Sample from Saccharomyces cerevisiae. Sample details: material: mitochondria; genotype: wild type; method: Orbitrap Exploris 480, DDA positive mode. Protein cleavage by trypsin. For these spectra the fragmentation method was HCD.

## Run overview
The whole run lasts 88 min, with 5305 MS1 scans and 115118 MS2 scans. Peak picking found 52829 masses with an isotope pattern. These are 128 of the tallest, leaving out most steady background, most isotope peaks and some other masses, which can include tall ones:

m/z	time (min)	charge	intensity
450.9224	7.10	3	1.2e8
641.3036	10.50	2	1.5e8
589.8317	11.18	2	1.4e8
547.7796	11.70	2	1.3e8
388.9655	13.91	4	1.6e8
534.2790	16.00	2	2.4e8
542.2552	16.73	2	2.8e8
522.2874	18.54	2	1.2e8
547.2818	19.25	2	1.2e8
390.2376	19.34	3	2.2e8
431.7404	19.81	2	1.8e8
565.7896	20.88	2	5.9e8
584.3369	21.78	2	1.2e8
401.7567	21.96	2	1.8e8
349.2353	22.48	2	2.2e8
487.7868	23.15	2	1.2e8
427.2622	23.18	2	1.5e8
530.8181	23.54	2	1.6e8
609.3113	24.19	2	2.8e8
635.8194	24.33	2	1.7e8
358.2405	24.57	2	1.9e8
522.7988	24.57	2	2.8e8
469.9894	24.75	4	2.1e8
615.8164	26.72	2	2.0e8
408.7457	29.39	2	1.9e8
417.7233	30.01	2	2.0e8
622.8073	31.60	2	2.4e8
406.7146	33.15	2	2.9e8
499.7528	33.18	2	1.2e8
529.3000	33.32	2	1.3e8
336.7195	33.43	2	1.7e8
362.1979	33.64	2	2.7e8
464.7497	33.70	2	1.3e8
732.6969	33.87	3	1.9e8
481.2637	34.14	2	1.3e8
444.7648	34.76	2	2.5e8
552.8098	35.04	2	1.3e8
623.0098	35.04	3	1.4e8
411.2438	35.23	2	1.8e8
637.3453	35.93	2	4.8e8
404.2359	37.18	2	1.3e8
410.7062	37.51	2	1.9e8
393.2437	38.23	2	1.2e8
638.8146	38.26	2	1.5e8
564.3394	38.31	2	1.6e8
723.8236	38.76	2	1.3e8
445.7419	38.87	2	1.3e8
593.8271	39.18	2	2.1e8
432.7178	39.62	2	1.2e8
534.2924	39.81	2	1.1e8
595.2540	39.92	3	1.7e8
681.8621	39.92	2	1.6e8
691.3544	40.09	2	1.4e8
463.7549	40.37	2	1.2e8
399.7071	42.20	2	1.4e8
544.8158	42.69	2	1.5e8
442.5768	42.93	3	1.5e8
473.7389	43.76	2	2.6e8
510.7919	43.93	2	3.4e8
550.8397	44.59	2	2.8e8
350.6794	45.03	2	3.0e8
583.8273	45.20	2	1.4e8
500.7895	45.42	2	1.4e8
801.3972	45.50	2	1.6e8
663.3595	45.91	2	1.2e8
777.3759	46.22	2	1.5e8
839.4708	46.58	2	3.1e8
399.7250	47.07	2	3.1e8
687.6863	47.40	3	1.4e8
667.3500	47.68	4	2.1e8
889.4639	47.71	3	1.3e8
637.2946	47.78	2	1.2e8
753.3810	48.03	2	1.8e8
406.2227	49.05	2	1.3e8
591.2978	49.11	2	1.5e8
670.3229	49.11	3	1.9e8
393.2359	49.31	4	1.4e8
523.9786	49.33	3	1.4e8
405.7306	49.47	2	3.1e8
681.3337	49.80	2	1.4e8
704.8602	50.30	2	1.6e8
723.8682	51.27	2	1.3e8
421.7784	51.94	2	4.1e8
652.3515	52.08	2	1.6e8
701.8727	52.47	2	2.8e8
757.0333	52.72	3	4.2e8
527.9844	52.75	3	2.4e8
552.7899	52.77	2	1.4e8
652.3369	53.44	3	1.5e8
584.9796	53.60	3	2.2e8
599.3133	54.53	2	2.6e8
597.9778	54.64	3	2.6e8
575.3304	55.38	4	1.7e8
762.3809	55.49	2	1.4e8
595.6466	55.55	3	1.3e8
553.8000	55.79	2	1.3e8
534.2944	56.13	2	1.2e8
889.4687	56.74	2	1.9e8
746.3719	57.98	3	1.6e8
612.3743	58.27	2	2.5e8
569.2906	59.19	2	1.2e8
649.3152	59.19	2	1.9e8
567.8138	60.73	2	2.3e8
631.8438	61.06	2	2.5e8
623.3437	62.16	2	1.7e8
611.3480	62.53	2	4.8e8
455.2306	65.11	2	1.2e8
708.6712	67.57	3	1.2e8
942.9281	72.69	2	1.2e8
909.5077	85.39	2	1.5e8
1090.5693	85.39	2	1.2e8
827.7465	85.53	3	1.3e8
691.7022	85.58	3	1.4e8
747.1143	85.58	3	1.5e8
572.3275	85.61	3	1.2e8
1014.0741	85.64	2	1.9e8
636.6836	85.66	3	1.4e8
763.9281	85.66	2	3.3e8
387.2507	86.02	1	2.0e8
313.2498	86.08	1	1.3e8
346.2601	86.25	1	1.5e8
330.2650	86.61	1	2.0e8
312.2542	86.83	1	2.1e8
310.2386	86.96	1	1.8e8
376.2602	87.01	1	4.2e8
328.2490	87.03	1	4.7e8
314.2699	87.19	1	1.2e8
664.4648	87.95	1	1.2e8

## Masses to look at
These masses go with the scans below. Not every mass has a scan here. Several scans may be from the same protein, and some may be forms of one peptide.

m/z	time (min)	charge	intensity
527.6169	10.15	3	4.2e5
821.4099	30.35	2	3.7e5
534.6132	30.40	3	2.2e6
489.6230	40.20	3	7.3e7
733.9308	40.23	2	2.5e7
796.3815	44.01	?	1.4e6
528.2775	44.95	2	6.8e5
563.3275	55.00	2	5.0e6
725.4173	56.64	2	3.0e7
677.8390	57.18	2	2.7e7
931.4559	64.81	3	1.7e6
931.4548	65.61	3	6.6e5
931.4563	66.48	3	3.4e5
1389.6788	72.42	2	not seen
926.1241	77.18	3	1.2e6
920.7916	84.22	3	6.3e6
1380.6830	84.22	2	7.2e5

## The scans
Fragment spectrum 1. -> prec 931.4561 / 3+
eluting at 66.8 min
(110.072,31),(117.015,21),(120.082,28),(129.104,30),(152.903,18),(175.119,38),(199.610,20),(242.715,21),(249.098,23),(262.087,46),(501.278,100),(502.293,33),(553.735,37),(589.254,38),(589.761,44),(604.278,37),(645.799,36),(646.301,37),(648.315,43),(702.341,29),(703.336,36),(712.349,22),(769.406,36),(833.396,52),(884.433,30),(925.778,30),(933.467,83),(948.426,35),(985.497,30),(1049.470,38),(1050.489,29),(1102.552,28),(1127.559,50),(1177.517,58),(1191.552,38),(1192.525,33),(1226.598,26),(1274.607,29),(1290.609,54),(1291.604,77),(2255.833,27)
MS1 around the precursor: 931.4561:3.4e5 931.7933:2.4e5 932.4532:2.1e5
Putative IDs:
1. NM[Oxidation]ITGAAQMDGAIIVVAATDGQM[Oxidation]PQTR, 90%
Protein: Elongation factor Tu, mitochondrial (TUF1, P02992)
Peak identities: 175.12 is y1; 262.09 is b2; 501.28 is y4; 604.28 is b6; 645.80 is y12^2; 646.30 is y12^2 iso1; 648.32 is y5; 833.40 is y7; 925.78 is precursor-NH3^3; 948.43 is y8; 1049.47 is y9; 1177.52 is b12; 1191.55 is y11; 1290.61 is y12; 1291.60 is y12 iso1

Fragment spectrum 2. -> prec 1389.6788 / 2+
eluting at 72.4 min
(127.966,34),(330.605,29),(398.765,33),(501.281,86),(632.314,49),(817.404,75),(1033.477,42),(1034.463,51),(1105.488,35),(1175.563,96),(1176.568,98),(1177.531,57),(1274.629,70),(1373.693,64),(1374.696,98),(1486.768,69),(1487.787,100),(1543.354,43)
Putative IDs:
1. NMITGAAQM[Oxidation]DGAIIVVAATDGQMPQTR as its M+2 isotope, 40%
2. NM[Oxidation]ITGAAQMDGAIIVVAATDGQMPQTR as its M+2 isotope, 30%
3. N[Deamidated]M[Oxidation]ITGAAQMDGAIIVVAATDGQMPQTR as its M+1 isotope, 15%
4. NM[Oxidation]ITGAAQ[Deamidated]MDGAIIVVAATDGQMPQTR as its M+1 isotope, 5%
Protein: Elongation factor Tu, mitochondrial (TUF1, P02992)
Peak identities for the leading candidate: 501.28 is y4; 632.31 is y5; 817.40 is y7; 1033.48 is y9; 1175.56 is y11; 1176.57 is y11 iso1; 1274.63 is y12; 1373.69 is y13; 1374.70 is y13 iso1; 1486.77 is y14

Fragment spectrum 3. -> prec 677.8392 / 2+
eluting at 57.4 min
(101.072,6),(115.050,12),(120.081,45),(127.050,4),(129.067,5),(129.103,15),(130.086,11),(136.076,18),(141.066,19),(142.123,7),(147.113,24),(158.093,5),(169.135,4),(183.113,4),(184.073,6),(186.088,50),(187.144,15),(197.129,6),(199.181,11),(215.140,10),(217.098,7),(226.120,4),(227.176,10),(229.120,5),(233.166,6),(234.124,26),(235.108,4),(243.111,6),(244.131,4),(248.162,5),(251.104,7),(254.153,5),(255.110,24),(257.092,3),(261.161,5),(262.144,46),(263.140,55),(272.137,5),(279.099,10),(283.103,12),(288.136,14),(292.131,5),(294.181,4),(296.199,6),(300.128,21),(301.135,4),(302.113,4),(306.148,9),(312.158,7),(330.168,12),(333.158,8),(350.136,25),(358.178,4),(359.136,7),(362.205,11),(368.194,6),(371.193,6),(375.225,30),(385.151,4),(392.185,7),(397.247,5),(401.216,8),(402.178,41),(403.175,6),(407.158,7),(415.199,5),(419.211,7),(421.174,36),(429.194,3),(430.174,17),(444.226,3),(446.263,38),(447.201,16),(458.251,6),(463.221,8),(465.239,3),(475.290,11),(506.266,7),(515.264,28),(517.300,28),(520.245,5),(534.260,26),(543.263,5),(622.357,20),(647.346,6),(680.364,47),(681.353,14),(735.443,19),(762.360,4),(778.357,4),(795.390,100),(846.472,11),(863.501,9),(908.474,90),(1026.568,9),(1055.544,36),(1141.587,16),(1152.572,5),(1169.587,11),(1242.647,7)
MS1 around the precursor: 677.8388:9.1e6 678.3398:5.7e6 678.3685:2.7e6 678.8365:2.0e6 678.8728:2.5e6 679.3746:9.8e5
Putative IDs:
1. GGANFLDYAAIDK, 99%
Protein: Elongation factor Tu, mitochondrial (TUF1, P02992)
Peak identities: 101.07 is internal GA-CO; 115.05 is b2; 120.08 is imm. F; 129.07 is internal GA; 129.10 is y1-H2O; 130.09 is y1-NH3; 136.08 is imm. Y; 147.11 is y1; 158.09 is a3; 186.09 is b3; 229.12 is internal LD; 233.17 is internal FL-CO; 235.11 is internal YA; 243.11 is internal GAN; 244.13 is y2-H2O; 251.10 is internal DY-CO; 261.16 is internal FL; 272.14 is a4; 279.10 is internal DY; 283.10 is b4-NH3; 300.13 is b4; 306.15 is internal YAA; 333.16 is internal ANF; 350.14 is internal DYA; 371.19 is internal AAID; 375.23 is y3; 392.19 is internal LDY; 421.17 is internal DYAA; 429.19 is b5-H2O; 430.17 is b5-NH3; 446.26 is y4; 447.20 is b5; 463.22 is internal LDYA; 517.30 is y5; 543.26 is b6-NH3; 680.36 is y6; 778.36 is y7-NH3; 795.39 is y7; 908.47 is y8; 1055.54 is y9; 1169.59 is y10
Another precursor seems to contribute: LTDYQLFLNTK, charge 2, m/z 678.37; its peaks: 215.14 is b2; 248.16 is y2; 330.17 is b3; 362.21 is y3; 475.29 is y4; 622.36 is y5; 735.44 is y6; 863.50 is y7; 1026.57 is y8; 1141.59 is y9; 1242.65 is y10

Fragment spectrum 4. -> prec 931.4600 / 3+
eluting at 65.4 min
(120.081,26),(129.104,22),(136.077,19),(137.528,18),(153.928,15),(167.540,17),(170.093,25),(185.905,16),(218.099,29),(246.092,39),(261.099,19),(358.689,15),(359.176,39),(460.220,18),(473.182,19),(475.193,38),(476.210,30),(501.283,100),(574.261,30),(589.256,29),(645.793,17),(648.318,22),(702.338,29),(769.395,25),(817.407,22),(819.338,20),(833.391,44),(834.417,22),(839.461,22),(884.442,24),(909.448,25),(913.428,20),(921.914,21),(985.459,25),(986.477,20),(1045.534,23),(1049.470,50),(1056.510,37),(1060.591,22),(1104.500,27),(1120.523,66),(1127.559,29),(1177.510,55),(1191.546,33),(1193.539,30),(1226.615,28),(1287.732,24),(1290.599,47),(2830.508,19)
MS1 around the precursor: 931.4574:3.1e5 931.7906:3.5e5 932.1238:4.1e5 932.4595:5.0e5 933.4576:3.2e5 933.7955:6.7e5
The same precursor as scan 1. A modification may sit on another residue here, which would move the fragments between the two sites. Recurring here: that scan's b12, y4, y5, y7, y9 and y11.
Putative IDs:
1. NMITGAAQM[Oxidation]DGAIIVVAATDGQM[Oxidation]PQTR, 90%
Protein: Elongation factor Tu, mitochondrial (TUF1, P02992)
Peak identities: 218.10 is a2; 246.09 is b2; 359.18 is b3; 460.22 is b4; 501.28 is y4; 648.32 is y5; 769.40 is y7-CH4SO; 833.39 is y7; 1049.47 is y9; 1056.51 is y10-CH4SO; 1120.52 is y10; 1177.51 is b12; 1191.55 is y11; 1226.62 is y12-CH4SO; 1290.60 is b13

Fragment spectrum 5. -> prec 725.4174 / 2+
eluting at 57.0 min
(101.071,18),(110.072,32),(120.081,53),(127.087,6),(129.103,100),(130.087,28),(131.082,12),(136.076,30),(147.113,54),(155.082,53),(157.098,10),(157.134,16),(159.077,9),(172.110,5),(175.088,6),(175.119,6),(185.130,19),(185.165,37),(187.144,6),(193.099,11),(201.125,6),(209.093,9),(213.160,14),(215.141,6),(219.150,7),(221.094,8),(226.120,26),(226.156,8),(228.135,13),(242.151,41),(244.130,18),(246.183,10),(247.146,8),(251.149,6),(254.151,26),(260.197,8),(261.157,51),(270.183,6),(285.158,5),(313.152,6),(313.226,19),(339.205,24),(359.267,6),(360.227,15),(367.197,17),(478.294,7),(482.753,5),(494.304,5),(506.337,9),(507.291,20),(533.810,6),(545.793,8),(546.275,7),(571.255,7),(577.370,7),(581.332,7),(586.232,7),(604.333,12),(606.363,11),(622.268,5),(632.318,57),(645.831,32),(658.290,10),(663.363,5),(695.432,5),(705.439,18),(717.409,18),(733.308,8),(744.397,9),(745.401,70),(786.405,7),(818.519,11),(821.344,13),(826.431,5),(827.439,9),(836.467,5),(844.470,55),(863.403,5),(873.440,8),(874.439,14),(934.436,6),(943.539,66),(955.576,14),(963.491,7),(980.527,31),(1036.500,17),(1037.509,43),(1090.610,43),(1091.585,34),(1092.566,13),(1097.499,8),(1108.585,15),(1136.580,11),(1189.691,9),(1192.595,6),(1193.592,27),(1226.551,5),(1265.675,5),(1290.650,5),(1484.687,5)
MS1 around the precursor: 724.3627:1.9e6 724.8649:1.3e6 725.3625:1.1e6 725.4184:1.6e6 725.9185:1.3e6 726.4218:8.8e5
Putative IDs:
1. [Gln->pyro-Glu]-QVGVQHIVVFVNK, 99%
Protein: Elongation factor Tu, mitochondrial (TUF1, P02992)
Peak identities: 101.07 is imm. Q; 110.07 is imm. H; 120.08 is imm. F; 129.10 is y1-H2O; 130.09 is y1-NH3; 147.11 is y1; 193.10 is b2-H2O; 244.13 is y2-NH3; 261.16 is y2; 285.16 is internal GVQ; 339.21 is a4; 360.23 is y3; 367.20 is b4; 478.29 is y8^2; 507.29 is y4; 533.81 is y9-NH3^2; 606.36 is y5; 632.32 is b6; 705.44 is y6; 717.41 is a7; 745.40 is b7; 818.52 is y7; 827.44 is b8-NH3; 844.47 is b8; 943.54 is b9; 955.58 is y8; 1090.61 is b10

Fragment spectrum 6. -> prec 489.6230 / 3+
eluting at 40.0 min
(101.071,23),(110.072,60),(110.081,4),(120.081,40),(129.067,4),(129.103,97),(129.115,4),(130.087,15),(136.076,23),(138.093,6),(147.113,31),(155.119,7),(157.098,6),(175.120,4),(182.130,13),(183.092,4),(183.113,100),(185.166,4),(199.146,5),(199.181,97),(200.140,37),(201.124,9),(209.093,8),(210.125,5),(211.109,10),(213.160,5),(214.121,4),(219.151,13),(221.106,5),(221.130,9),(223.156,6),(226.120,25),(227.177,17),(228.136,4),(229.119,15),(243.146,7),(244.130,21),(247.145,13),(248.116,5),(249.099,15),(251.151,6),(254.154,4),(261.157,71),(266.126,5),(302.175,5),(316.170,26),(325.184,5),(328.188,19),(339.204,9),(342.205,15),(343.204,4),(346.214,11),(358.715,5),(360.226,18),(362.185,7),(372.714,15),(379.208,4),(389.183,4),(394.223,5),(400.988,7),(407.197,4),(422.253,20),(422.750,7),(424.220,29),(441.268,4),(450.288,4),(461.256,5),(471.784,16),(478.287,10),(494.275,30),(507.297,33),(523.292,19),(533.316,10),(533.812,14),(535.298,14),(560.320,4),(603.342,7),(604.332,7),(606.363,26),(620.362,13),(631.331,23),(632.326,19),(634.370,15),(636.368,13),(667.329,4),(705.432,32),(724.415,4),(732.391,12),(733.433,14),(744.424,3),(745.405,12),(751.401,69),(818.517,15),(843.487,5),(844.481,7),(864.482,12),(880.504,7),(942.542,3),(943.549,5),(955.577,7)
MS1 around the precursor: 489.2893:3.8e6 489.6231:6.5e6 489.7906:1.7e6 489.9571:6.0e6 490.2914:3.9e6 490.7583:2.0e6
Compared with scan 5, the neutral mass is about 17.03 Da heavier. Shared peaks include scan 5's y2, y3, y4, y5, y6, y7, y8 and y8^2.
Putative IDs:
1. QVGVQHIVVFVNK, 99%
Protein: Elongation factor Tu, mitochondrial (TUF1, P02992)
Peak identities: 101.07 is a1; 110.07 is imm. H; 120.08 is imm. F; 129.10 is y1-H2O; 130.09 is y1-NH3; 147.11 is y1; 157.10 is internal VG; 185.17 is internal IV-CO; 199.15 is internal VV; 200.14 is a2; 210.13 is b2-H2O; 211.11 is b2-NH3; 213.16 is internal IV; 214.12 is internal VN; 219.15 is internal VF-CO; 223.16 is internal HI-CO; 228.14 is b2; 243.15 is y2-H2O; 244.13 is y2-NH3; 247.15 is internal VF; 251.15 is internal HI; 254.15 is y4^2; 261.16 is y2; 266.13 is internal QH; 316.17 is b6-H2O^2; 343.20 is y3-NH3; 346.21 is internal VVF; 360.23 is y3; 372.71 is b7-H2O^2; 379.21 is internal QHI; 471.78 is b9-H2O^2; 478.29 is y8^2; 494.28 is b5-H2O; 507.30 is y4; 533.81 is y9-NH3^2; 606.36 is y5; 620.36 is y11^2; 631.33 is b6-H2O; 705.43 is y6; 744.42 is b7-H2O; 745.41 is b7-NH3; 818.52 is y7; 843.49 is b8-H2O; 844.48 is b8-NH3; 943.55 is b9-NH3; 955.58 is y8
Another precursor seems to contribute: LIDIVYNK, charge 2, m/z 489.29; its peaks: 227.18 is b2; 342.21 is b3; 424.22 is y3; 523.29 is y4; 751.40 is y6; 864.48 is y7

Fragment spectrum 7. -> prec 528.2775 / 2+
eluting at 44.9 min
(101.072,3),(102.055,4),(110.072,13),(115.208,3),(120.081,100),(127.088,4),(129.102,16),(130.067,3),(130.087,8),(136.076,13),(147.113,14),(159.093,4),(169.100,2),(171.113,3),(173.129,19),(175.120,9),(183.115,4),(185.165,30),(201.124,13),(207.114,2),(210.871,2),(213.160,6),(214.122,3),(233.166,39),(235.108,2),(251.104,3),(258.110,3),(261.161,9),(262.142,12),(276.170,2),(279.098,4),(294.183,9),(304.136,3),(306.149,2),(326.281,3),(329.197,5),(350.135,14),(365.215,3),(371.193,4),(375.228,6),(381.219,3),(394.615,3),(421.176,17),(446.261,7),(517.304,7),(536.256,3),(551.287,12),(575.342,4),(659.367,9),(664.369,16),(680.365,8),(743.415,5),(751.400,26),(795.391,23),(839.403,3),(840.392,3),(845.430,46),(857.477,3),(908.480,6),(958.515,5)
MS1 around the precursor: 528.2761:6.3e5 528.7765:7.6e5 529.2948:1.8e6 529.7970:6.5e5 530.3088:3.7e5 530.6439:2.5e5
Against scan 3, this peptide measures about 299.12 Da lighter. The peaks in common include that scan's y1, y3, y4, y5, y6, y7 and y8.
Putative IDs:
1. FLDYAAIDK, 99%
Protein: Elongation factor Tu, mitochondrial (TUF1, P02992)
Peak identities: 120.08 is imm. F; 129.10 is y1-H2O; 130.09 is y1-NH3; 136.08 is imm. Y; 147.11 is y1; 207.11 is internal YA-CO; 233.17 is a2; 235.11 is internal YA; 251.10 is internal DY-CO; 261.16 is b2; 262.14 is y2; 279.10 is internal DY; 306.15 is internal YAA; 350.14 is internal DYA; 371.19 is internal AAID; 375.23 is y3; 421.18 is internal DYAA; 446.26 is y4; 517.30 is y5; 680.37 is y6; 795.39 is y7; 908.48 is y8

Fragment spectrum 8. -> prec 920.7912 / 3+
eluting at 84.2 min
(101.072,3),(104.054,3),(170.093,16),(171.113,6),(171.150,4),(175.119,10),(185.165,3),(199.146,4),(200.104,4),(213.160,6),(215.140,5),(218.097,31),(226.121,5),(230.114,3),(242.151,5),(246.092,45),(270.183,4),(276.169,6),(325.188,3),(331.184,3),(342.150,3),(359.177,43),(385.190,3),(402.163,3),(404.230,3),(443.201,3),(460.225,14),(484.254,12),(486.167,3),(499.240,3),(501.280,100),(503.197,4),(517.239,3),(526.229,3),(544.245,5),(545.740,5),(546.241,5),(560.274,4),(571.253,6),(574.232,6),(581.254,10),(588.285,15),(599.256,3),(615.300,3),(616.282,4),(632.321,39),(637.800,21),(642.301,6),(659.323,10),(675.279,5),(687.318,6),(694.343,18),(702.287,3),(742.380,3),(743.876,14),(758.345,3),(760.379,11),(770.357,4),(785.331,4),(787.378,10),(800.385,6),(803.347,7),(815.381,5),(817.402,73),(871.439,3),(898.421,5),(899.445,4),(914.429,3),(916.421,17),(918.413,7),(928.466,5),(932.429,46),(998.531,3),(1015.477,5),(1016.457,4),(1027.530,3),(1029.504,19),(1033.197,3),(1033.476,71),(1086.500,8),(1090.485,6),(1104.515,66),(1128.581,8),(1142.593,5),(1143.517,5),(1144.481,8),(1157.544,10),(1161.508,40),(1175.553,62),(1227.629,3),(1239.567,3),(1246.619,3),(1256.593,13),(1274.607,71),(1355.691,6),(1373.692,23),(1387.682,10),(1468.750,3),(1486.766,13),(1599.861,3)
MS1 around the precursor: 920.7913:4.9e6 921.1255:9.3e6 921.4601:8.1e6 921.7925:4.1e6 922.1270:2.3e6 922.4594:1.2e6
Relative to scan 4, this peptide measures about 32.01 Da lighter. Recurring here: that scan's b2, b3, b4 and y4.
Putative IDs:
1. NMITGAAQMDGAIIVVAATDGQMPQTR, 99%
Protein: Elongation factor Tu, mitochondrial (TUF1, P02992)
Peak identities: 101.07 is imm. Q; 104.05 is imm. M; 171.11 is internal VA; 171.15 is internal VV-CO; 175.12 is y1; 185.17 is internal IV-CO; 199.15 is internal VV; 200.10 is internal AQ; 213.16 is internal IV; 215.14 is internal IT; 218.10 is a2; 226.12 is internal PQ; 230.11 is internal QT; 242.15 is internal GAI; 246.09 is b2; 270.18 is internal VVA; 276.17 is y2; 331.18 is a3; 342.15 is b3-NH3; 359.18 is b3; 402.16 is internal TDGQ; 404.23 is y3; 443.20 is b4-NH3; 460.23 is b4; 484.25 is y4-NH3; 499.24 is b5-H2O; 501.28 is y4; 517.24 is b5; 544.25 is y10-NH3^2; 571.25 is b6-NH3; 588.29 is b6; 615.30 is y5-NH3; 632.32 is y5; 642.30 is b7-NH3; 659.32 is b7; 742.38 is y6-H2O; 760.38 is y6; 770.36 is b8-NH3; 787.38 is b8; 800.39 is y7-NH3; 817.40 is y7; 914.43 is y8-H2O; 918.41 is b9; 932.43 is y8; 1015.48 is y9-H2O; 1016.46 is y9-NH3; 1033.48 is y9; 1086.50 is y10-H2O; 1090.49 is b11; 1104.52 is y10; 1144.48 is b12-NH3; 1157.54 is y11-H2O; 1161.51 is b12; 1175.55 is y11; 1256.59 is b13-H2O; 1274.61 is b13; 1355.69 is y13-H2O; 1373.69 is y13; 1387.68 is b14; 1468.75 is b15-H2O; 1486.77 is b15; 1599.86 is y15

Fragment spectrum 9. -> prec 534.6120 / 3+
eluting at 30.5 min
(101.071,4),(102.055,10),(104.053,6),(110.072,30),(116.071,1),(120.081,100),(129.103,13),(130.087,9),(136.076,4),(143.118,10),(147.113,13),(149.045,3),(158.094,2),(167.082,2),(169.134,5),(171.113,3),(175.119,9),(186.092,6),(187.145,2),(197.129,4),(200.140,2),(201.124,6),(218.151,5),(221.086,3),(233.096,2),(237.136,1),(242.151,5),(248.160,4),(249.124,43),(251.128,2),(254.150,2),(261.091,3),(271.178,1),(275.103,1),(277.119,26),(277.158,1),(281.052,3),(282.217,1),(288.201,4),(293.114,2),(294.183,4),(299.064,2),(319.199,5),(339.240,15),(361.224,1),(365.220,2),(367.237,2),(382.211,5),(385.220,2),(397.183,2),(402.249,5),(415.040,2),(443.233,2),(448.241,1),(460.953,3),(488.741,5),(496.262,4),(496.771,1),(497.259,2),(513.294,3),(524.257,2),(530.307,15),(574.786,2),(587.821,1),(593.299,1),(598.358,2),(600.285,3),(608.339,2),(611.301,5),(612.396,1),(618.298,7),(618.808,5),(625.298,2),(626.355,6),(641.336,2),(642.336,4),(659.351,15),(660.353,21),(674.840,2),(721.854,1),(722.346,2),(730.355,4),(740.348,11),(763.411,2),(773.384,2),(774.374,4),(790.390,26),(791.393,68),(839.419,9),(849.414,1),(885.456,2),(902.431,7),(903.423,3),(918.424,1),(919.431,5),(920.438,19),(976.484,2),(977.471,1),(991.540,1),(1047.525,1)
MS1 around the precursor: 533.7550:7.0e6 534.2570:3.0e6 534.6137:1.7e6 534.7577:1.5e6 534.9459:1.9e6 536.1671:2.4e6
Putative IDs:
1. GIT[Dehydrated]ISTAHVEYETAK, 90%
Protein: Elongation factor Tu, mitochondrial (TUF1, P02992)
Peak identities: 102.06 is imm. E; 110.07 is imm. H; 129.10 is y1-H2O; 130.09 is y1-NH3; 136.08 is imm. Y; 143.12 is a2; 147.11 is y1; 171.11 is b2; 200.14 is y2-H2O; 201.12 is y2-NH3; 218.15 is y2; 254.15 is b3; 319.20 is y3; 339.24 is a4; 367.24 is b4; 382.21 is b8^2; 397.18 is internal STAH; 448.24 is y4; 488.74 is y8^2; 496.26 is b10^2; 524.26 is y9^2; 574.79 is y10^2; 593.30 is y5-H2O; 598.36 is a7; 608.34 is b7-H2O; 611.30 is y5; 618.30 is y11^2; 626.36 is b7; 674.84 is y12^2; 722.35 is y6-H2O; 740.35 is y6; 763.41 is b8; 839.42 is y7; 976.48 is y8; 991.54 is b10; 1047.53 is y9

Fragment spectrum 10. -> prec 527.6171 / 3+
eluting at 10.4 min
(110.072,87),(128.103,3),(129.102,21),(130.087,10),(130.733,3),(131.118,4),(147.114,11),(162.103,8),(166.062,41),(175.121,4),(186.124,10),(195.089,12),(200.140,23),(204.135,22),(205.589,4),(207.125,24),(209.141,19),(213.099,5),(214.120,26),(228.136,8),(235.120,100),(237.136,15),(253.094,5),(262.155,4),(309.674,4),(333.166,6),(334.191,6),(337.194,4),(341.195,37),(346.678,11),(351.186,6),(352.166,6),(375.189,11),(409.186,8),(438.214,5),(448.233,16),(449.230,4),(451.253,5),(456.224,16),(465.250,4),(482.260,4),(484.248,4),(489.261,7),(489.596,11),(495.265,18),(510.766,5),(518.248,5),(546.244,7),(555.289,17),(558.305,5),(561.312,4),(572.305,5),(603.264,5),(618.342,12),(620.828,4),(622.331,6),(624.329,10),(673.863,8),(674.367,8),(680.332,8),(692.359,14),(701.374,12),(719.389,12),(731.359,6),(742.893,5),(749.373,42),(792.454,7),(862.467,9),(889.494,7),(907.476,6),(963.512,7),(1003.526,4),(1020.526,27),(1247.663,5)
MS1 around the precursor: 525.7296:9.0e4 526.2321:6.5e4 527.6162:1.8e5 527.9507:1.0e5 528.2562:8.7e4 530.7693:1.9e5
Putative IDs:
1. PHVNIGTIGHVDHGK, 99%
Protein: Elongation factor Tu, mitochondrial (TUF1, P02992)
Peak identities: 110.07 is imm. H; 129.10 is y1-H2O; 130.09 is y1-NH3; 147.11 is y1; 186.12 is y2-H2O; 195.09 is internal GH; 200.14 is internal NI-CO; 204.14 is y2; 207.13 is a2; 209.14 is internal HV-CO; 214.12 is internal VN; 228.14 is internal NI; 235.12 is b2; 237.14 is internal HV; 253.09 is internal DH; 309.67 is b6^2; 334.19 is b3; 341.20 is y3; 346.68 is y6^2; 351.19 is b7-H2O^2; 352.17 is internal HVD; 375.19 is y7^2; 409.19 is internal GHVD; 438.21 is y4-H2O; 448.23 is b4; 456.22 is y4; 482.26 is y9^2; 495.27 is y14^3; 510.77 is y10^2; 555.29 is y5; 558.31 is y11-H2O^2; 561.31 is b5; 618.34 is b6; 620.83 is b12^2; 624.33 is y12^2; 673.86 is y13^2; 674.37 is y13^2 iso1; 692.36 is y6; 701.37 is b7-H2O; 719.39 is b7; 731.36 is y7-H2O; 749.37 is y7; 862.47 is y8; 889.49 is b9; 963.51 is y9; 1020.53 is y10; 1247.66 is y12

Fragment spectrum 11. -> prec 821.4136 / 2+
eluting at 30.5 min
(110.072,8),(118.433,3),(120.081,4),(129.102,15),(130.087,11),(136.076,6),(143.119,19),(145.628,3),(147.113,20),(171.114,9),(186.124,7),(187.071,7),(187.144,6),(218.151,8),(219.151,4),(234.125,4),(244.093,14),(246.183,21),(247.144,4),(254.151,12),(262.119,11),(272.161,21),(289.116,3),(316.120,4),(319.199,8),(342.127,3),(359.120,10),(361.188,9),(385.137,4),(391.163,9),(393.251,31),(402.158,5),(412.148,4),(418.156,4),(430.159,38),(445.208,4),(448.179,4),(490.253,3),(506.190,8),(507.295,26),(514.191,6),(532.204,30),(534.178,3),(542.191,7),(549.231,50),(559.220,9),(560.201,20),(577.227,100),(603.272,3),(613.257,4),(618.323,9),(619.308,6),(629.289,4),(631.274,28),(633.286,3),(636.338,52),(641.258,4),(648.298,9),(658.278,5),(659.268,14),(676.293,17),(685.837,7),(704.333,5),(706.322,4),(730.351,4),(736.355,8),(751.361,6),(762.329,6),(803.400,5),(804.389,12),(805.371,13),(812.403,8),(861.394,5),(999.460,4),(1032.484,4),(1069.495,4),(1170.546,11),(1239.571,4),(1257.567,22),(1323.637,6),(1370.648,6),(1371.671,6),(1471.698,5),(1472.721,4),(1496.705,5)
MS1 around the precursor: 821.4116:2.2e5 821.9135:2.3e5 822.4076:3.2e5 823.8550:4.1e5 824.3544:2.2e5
Compared with scan 9, this peptide measures about 40.00 Da heavier. Shared peaks include scan 9's b2, y1, y2 and y3.
Putative IDs:
1. GITISTAHVEYETAK, carrying a sodium ion in place of a proton (+21.982 Da) at an undetermined site, 90%
Protein: Elongation factor Tu, mitochondrial (TUF1, P02992)
Peak identities: 110.07 is imm. H; 129.10 is y1-H2O; 130.09 is y1-NH3; 136.08 is imm. Y; 143.12 is a2; 147.11 is y1; 171.11 is b2; 218.15 is y2; 254.15 is b3-H2O; 272.16 is b3; 319.20 is y3; 629.29 is y11^2; 633.29 is y5; 685.84 is y12^2; 736.36 is y13^2; 762.33 is y6; 812.40 is precursor-H2O^2; 861.39 is y7; 1069.50 is y9; 1170.55 is y10; 1239.57 is y11-H2O; 1257.57 is y11; 1323.64 is b12; 1370.65 is y12; 1471.70 is y13

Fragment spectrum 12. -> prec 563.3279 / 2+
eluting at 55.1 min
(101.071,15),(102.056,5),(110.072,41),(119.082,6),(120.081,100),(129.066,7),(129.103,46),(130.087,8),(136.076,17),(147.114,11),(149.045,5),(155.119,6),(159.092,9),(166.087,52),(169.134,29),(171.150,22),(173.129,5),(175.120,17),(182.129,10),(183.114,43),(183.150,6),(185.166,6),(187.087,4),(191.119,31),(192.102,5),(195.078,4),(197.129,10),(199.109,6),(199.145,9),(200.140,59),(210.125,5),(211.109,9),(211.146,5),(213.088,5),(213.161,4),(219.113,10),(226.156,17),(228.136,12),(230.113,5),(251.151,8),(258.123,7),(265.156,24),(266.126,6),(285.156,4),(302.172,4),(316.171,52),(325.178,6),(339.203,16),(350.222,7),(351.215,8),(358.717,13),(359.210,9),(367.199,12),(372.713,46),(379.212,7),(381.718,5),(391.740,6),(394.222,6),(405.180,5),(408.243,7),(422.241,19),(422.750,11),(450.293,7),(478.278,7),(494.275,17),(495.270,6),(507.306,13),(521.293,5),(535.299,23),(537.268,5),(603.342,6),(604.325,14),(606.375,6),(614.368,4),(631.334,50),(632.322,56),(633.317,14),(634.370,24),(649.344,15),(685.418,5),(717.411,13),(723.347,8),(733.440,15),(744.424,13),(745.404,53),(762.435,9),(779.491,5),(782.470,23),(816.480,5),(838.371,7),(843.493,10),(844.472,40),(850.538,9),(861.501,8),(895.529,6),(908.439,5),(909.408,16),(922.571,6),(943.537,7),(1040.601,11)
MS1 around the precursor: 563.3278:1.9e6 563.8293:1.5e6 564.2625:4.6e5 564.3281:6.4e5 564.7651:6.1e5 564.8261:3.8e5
Compared with scan 6, the neutral mass is about 341.21 Da lighter. Shared peaks include that scan's b2. Moved by the same mass: that scan's y4 to 166.09 (y1 here), y5 to 265.16 (y2 here), y8 to 614.37 (y5 here).
Putative IDs:
1. QVGVQHIVVF, 99%
Protein: Elongation factor Tu, mitochondrial (TUF1, P02992)
Peak identities: 101.07 is a1; 110.07 is imm. H; 120.08 is imm. F; 166.09 is y1; 171.15 is internal VV-CO; 185.17 is internal IV-CO; 199.15 is internal VV; 200.14 is a2; 210.13 is b2-H2O; 211.11 is b2-NH3; 213.16 is internal IV; 228.14 is b2; 251.15 is internal HI; 265.16 is y2; 266.13 is internal QH; 285.16 is b3; 316.17 is b6-H2O^2; 325.18 is b6^2; 350.22 is internal HIV; 367.20 is b4-NH3; 372.71 is b7-H2O^2; 379.21 is internal QHI; 381.72 is b7^2; 478.28 is internal VQHI; 494.28 is b5-H2O; 614.37 is y5; 631.33 is b6-H2O; 632.32 is b6-NH3; 649.34 is b6; 744.42 is b7-H2O; 745.40 is b7-NH3; 762.44 is b7; 843.49 is b8-H2O; 844.47 is b8-NH3; 861.50 is b8; 943.54 is b9-NH3

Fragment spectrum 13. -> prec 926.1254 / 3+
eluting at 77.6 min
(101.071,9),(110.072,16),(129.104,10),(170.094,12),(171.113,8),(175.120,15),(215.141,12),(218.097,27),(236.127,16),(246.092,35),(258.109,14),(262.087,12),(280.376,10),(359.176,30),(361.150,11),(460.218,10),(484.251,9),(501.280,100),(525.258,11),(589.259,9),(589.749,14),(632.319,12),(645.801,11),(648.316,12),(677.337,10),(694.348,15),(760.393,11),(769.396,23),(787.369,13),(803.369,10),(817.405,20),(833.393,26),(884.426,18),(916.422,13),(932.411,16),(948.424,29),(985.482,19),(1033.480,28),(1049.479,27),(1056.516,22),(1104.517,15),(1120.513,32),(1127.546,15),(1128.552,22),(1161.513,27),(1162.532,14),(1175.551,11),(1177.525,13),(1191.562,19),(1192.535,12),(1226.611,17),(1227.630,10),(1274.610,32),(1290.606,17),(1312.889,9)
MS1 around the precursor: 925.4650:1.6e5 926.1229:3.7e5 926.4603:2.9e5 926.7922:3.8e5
Putative IDs:
1. NMITGAAQMDGAIIVVAATDGQM[Oxidation]PQTR, 50%
2. NMITGAAQM[Oxidation]DGAIIVVAATDGQMPQTR, 45%
Same sequence; the site is what is uncertain.
Protein: Elongation factor Tu, mitochondrial (TUF1, P02992)
Peak identities for the leading candidate: 101.07 is imm. Q; 171.11 is internal VA; 175.12 is y1; 215.14 is internal IT; 218.10 is a2; 246.09 is b2; 359.18 is b3; 460.22 is b4; 484.25 is y4-NH3; 501.28 is y4; 645.80 is y12^2; 648.32 is y5; 769.40 is y7-CH4SO; 787.37 is b8; 833.39 is y7; 884.43 is y8-CH4SO; 948.42 is y8; 1049.48 is y9; 1056.52 is y10-CH4SO; 1120.51 is y10; 1127.55 is y11-CH4SO; 1161.51 is b12; 1191.56 is y11; 1226.61 is y12-CH4SO; 1274.61 is b13; 1290.61 is y12

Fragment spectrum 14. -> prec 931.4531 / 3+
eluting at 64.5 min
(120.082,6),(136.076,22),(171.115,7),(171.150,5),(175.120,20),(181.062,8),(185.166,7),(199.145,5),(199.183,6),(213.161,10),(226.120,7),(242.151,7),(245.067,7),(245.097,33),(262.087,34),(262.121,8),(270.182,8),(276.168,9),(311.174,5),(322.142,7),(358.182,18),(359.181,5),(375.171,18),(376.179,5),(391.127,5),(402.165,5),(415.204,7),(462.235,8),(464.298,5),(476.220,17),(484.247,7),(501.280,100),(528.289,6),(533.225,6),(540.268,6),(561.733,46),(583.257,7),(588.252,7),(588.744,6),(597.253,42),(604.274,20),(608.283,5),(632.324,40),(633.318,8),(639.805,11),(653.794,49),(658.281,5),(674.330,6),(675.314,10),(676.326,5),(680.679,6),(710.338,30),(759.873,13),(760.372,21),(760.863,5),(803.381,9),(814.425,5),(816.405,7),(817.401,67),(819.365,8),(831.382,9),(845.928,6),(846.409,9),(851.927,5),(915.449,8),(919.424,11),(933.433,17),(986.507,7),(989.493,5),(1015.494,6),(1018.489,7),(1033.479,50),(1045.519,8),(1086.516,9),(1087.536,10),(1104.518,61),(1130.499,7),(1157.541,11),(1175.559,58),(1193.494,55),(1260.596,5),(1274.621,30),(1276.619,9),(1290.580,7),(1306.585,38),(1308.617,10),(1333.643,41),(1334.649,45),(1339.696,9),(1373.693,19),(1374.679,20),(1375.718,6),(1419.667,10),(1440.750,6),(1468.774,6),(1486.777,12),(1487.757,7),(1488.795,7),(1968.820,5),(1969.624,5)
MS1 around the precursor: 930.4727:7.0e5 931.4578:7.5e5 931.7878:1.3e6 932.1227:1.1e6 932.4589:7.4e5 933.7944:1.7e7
The same precursor as scan 1, but 2 min earlier. A modification may sit on another residue here, which would move the fragments between the two sites. The peaks in common include that scan's b2, b6, y1 and y4.
Putative IDs:
1. NM[Oxidation]ITGAAQM[Oxidation]DGAIIVVAATDGQMPQTR, 99%
Protein: Elongation factor Tu, mitochondrial (TUF1, P02992)
Peak identities: 171.12 is internal VA; 171.15 is internal VV-CO; 175.12 is y1; 185.17 is internal IV-CO; 199.15 is internal VV; 213.16 is internal IV; 226.12 is internal PQ; 242.15 is internal GAI; 262.09 is b2; 270.18 is internal VVA; 276.17 is y2; 311.17 is b3-CH4SO; 375.17 is b3; 391.13 is internal QM[Oxidation]D; 402.17 is internal TDGQ; 476.22 is b4; 484.25 is y4-NH3; 501.28 is y4; 604.27 is b6; 632.32 is y5; 658.28 is b7-NH3; 675.31 is b7; 760.37 is y6; 803.38 is b8; 817.40 is y7; 1033.48 is y9; 1086.52 is y10-H2O; 1104.52 is y10; 1157.54 is y11-H2O; 1175.56 is y11; 1193.49 is b12; 1274.62 is y12; 1306.59 is b13; 1373.69 is y13; 1419.67 is b14; 1468.77 is y14-H2O; 1486.78 is y14

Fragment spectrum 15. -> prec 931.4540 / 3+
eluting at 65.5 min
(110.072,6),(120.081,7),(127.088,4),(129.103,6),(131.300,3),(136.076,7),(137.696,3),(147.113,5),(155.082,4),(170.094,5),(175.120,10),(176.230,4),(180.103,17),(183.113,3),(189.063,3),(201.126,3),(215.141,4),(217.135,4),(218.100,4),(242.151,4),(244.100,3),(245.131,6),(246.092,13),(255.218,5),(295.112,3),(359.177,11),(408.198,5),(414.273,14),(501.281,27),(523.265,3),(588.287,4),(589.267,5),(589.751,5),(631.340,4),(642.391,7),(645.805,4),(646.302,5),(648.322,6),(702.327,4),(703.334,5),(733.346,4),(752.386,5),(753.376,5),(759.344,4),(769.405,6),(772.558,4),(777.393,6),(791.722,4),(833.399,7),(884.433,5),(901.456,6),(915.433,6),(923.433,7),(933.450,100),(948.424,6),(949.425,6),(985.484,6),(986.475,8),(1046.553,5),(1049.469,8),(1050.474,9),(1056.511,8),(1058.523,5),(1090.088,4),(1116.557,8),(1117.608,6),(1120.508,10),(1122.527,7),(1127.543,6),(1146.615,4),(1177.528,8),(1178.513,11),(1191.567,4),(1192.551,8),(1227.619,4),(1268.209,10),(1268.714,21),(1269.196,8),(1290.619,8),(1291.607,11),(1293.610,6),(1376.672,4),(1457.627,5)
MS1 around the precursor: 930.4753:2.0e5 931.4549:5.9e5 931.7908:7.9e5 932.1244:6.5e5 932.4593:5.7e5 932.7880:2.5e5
The same precursor as scan 1. A modification may sit on another residue here, which would move the fragments between the two sites. The peaks in common include that scan's y1, y4, y5, y7, y8, y9, y12 and y12^2.
Putative IDs:
1. NMITGAAQM[Oxidation]DGAIIVVAATDGQM[Oxidation]PQTR, 90%
Protein: Elongation factor Tu, mitochondrial (TUF1, P02992)
Peak identities: 175.12 is y1; 218.10 is a2; 242.15 is internal GAI; 246.09 is b2; 359.18 is b3; 408.20 is y7-H2O^2; 501.28 is y4; 588.29 is b6; 645.81 is y12^2; 646.30 is y12^2 iso1; 648.32 is y5; 759.34 is y6-NH3; 769.41 is y7-CH4SO; 833.40 is y7; 884.43 is y8-CH4SO; 948.42 is y8; 949.43 is y8 iso1; 1049.47 is y9; 1050.47 is y9 iso1; 1056.51 is y10-CH4SO; 1058.52 is y20-H2O^2; 1120.51 is y10; 1127.54 is y11-CH4SO; 1290.62 is y12

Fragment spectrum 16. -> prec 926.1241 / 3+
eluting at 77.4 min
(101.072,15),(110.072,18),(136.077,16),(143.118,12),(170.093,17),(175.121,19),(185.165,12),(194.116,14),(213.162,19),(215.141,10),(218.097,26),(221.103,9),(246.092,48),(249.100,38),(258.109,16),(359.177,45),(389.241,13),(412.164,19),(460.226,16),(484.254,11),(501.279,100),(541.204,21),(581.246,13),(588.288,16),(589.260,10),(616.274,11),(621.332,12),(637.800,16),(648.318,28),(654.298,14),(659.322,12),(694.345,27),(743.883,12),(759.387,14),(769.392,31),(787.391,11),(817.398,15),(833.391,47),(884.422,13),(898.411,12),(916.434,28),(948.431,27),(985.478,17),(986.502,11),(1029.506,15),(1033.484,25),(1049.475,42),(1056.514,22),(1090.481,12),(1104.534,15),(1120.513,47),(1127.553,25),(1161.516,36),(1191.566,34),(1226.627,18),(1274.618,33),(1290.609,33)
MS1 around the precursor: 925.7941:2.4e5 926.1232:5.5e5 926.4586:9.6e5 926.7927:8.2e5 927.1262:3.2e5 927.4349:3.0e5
Relative to scan 14, the neutral mass is about 15.99 Da lighter. Recurring here: scan 14's y1 and y4. Moved by the same mass: that scan's b3 to 359.18, b4 to 460.23, b6 to 588.29, b7 to 659.32, b8 to 787.39.
Putative IDs:
1. NMITGAAQMDGAIIVVAATDGQM[Oxidation]PQTR, 99%
Protein: Elongation factor Tu, mitochondrial (TUF1, P02992)
Peak identities: 101.07 is imm. Q; 175.12 is y1; 185.17 is internal IV-CO; 213.16 is internal IV; 215.14 is internal IT; 218.10 is a2; 246.09 is b2; 359.18 is b3; 460.23 is b4; 484.25 is y4-NH3; 501.28 is y4; 588.29 is b6; 648.32 is y5; 659.32 is b7; 759.39 is a8; 787.39 is b8; 833.39 is y7; 948.43 is y8; 985.48 is y9-CH4SO; 986.50 is y19-H2O^2; 1049.48 is y9; 1056.51 is y10-CH4SO; 1090.48 is b11; 1120.51 is y10; 1127.55 is y11-CH4SO; 1161.52 is b12; 1191.57 is y11; 1226.63 is y12-CH4SO; 1274.62 is b13; 1290.61 is y12

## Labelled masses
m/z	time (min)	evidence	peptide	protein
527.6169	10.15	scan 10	PHVNIGTIGHVDHGK	TUF1
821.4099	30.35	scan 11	GITISTAHVEYETAK + a sodium ion in place of a proton (+21.982 Da) (site open)	TUF1
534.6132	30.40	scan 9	GIT[Dehydrated]ISTAHVEYETAK	TUF1
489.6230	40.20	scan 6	QVGVQHIVVFVNK	TUF1
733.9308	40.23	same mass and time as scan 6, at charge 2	QVGVQHIVVFVNK	TUF1
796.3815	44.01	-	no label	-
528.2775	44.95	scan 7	FLDYAAIDK	TUF1
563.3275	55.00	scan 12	QVGVQHIVVF	TUF1
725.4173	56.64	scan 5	[Gln->pyro-Glu]-QVGVQHIVVFVNK	TUF1
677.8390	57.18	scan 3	GGANFLDYAAIDK	TUF1
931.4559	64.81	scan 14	NM[Oxidation]ITGAAQM[Oxidation]DGAIIVVAATDGQMPQTR	TUF1
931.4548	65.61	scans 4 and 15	NMITGAAQM[Oxidation]DGAIIVVAATDGQM[Oxidation]PQTR	TUF1
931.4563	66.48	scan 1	NM[Oxidation]ITGAAQMDGAIIVVAATDGQM[Oxidation]PQTR	TUF1
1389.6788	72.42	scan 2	NMITGAAQM[Oxidation]DGAIIVVAATDGQMPQTR as its M+2 isotope (modification uncertain)	TUF1
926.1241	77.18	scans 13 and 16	NMITGAAQMDGAIIVVAATDGQM[Oxidation]PQTR	TUF1
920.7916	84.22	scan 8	NMITGAAQMDGAIIVVAATDGQMPQTR	TUF1
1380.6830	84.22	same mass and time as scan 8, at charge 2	NMITGAAQMDGAIIVVAATDGQMPQTR	TUF1

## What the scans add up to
- Scans 1, 2, 3, 4, 5, 6, 7, 8, 9, 10, 11, 12, 13, 14, 15 and 16: 7 peptides of Elongation factor Tu, mitochondrial (TUF1, P02992). These scans cover residues 47-61, 76-88, 96-110, 127-153 and 161-173 of its 437 residues.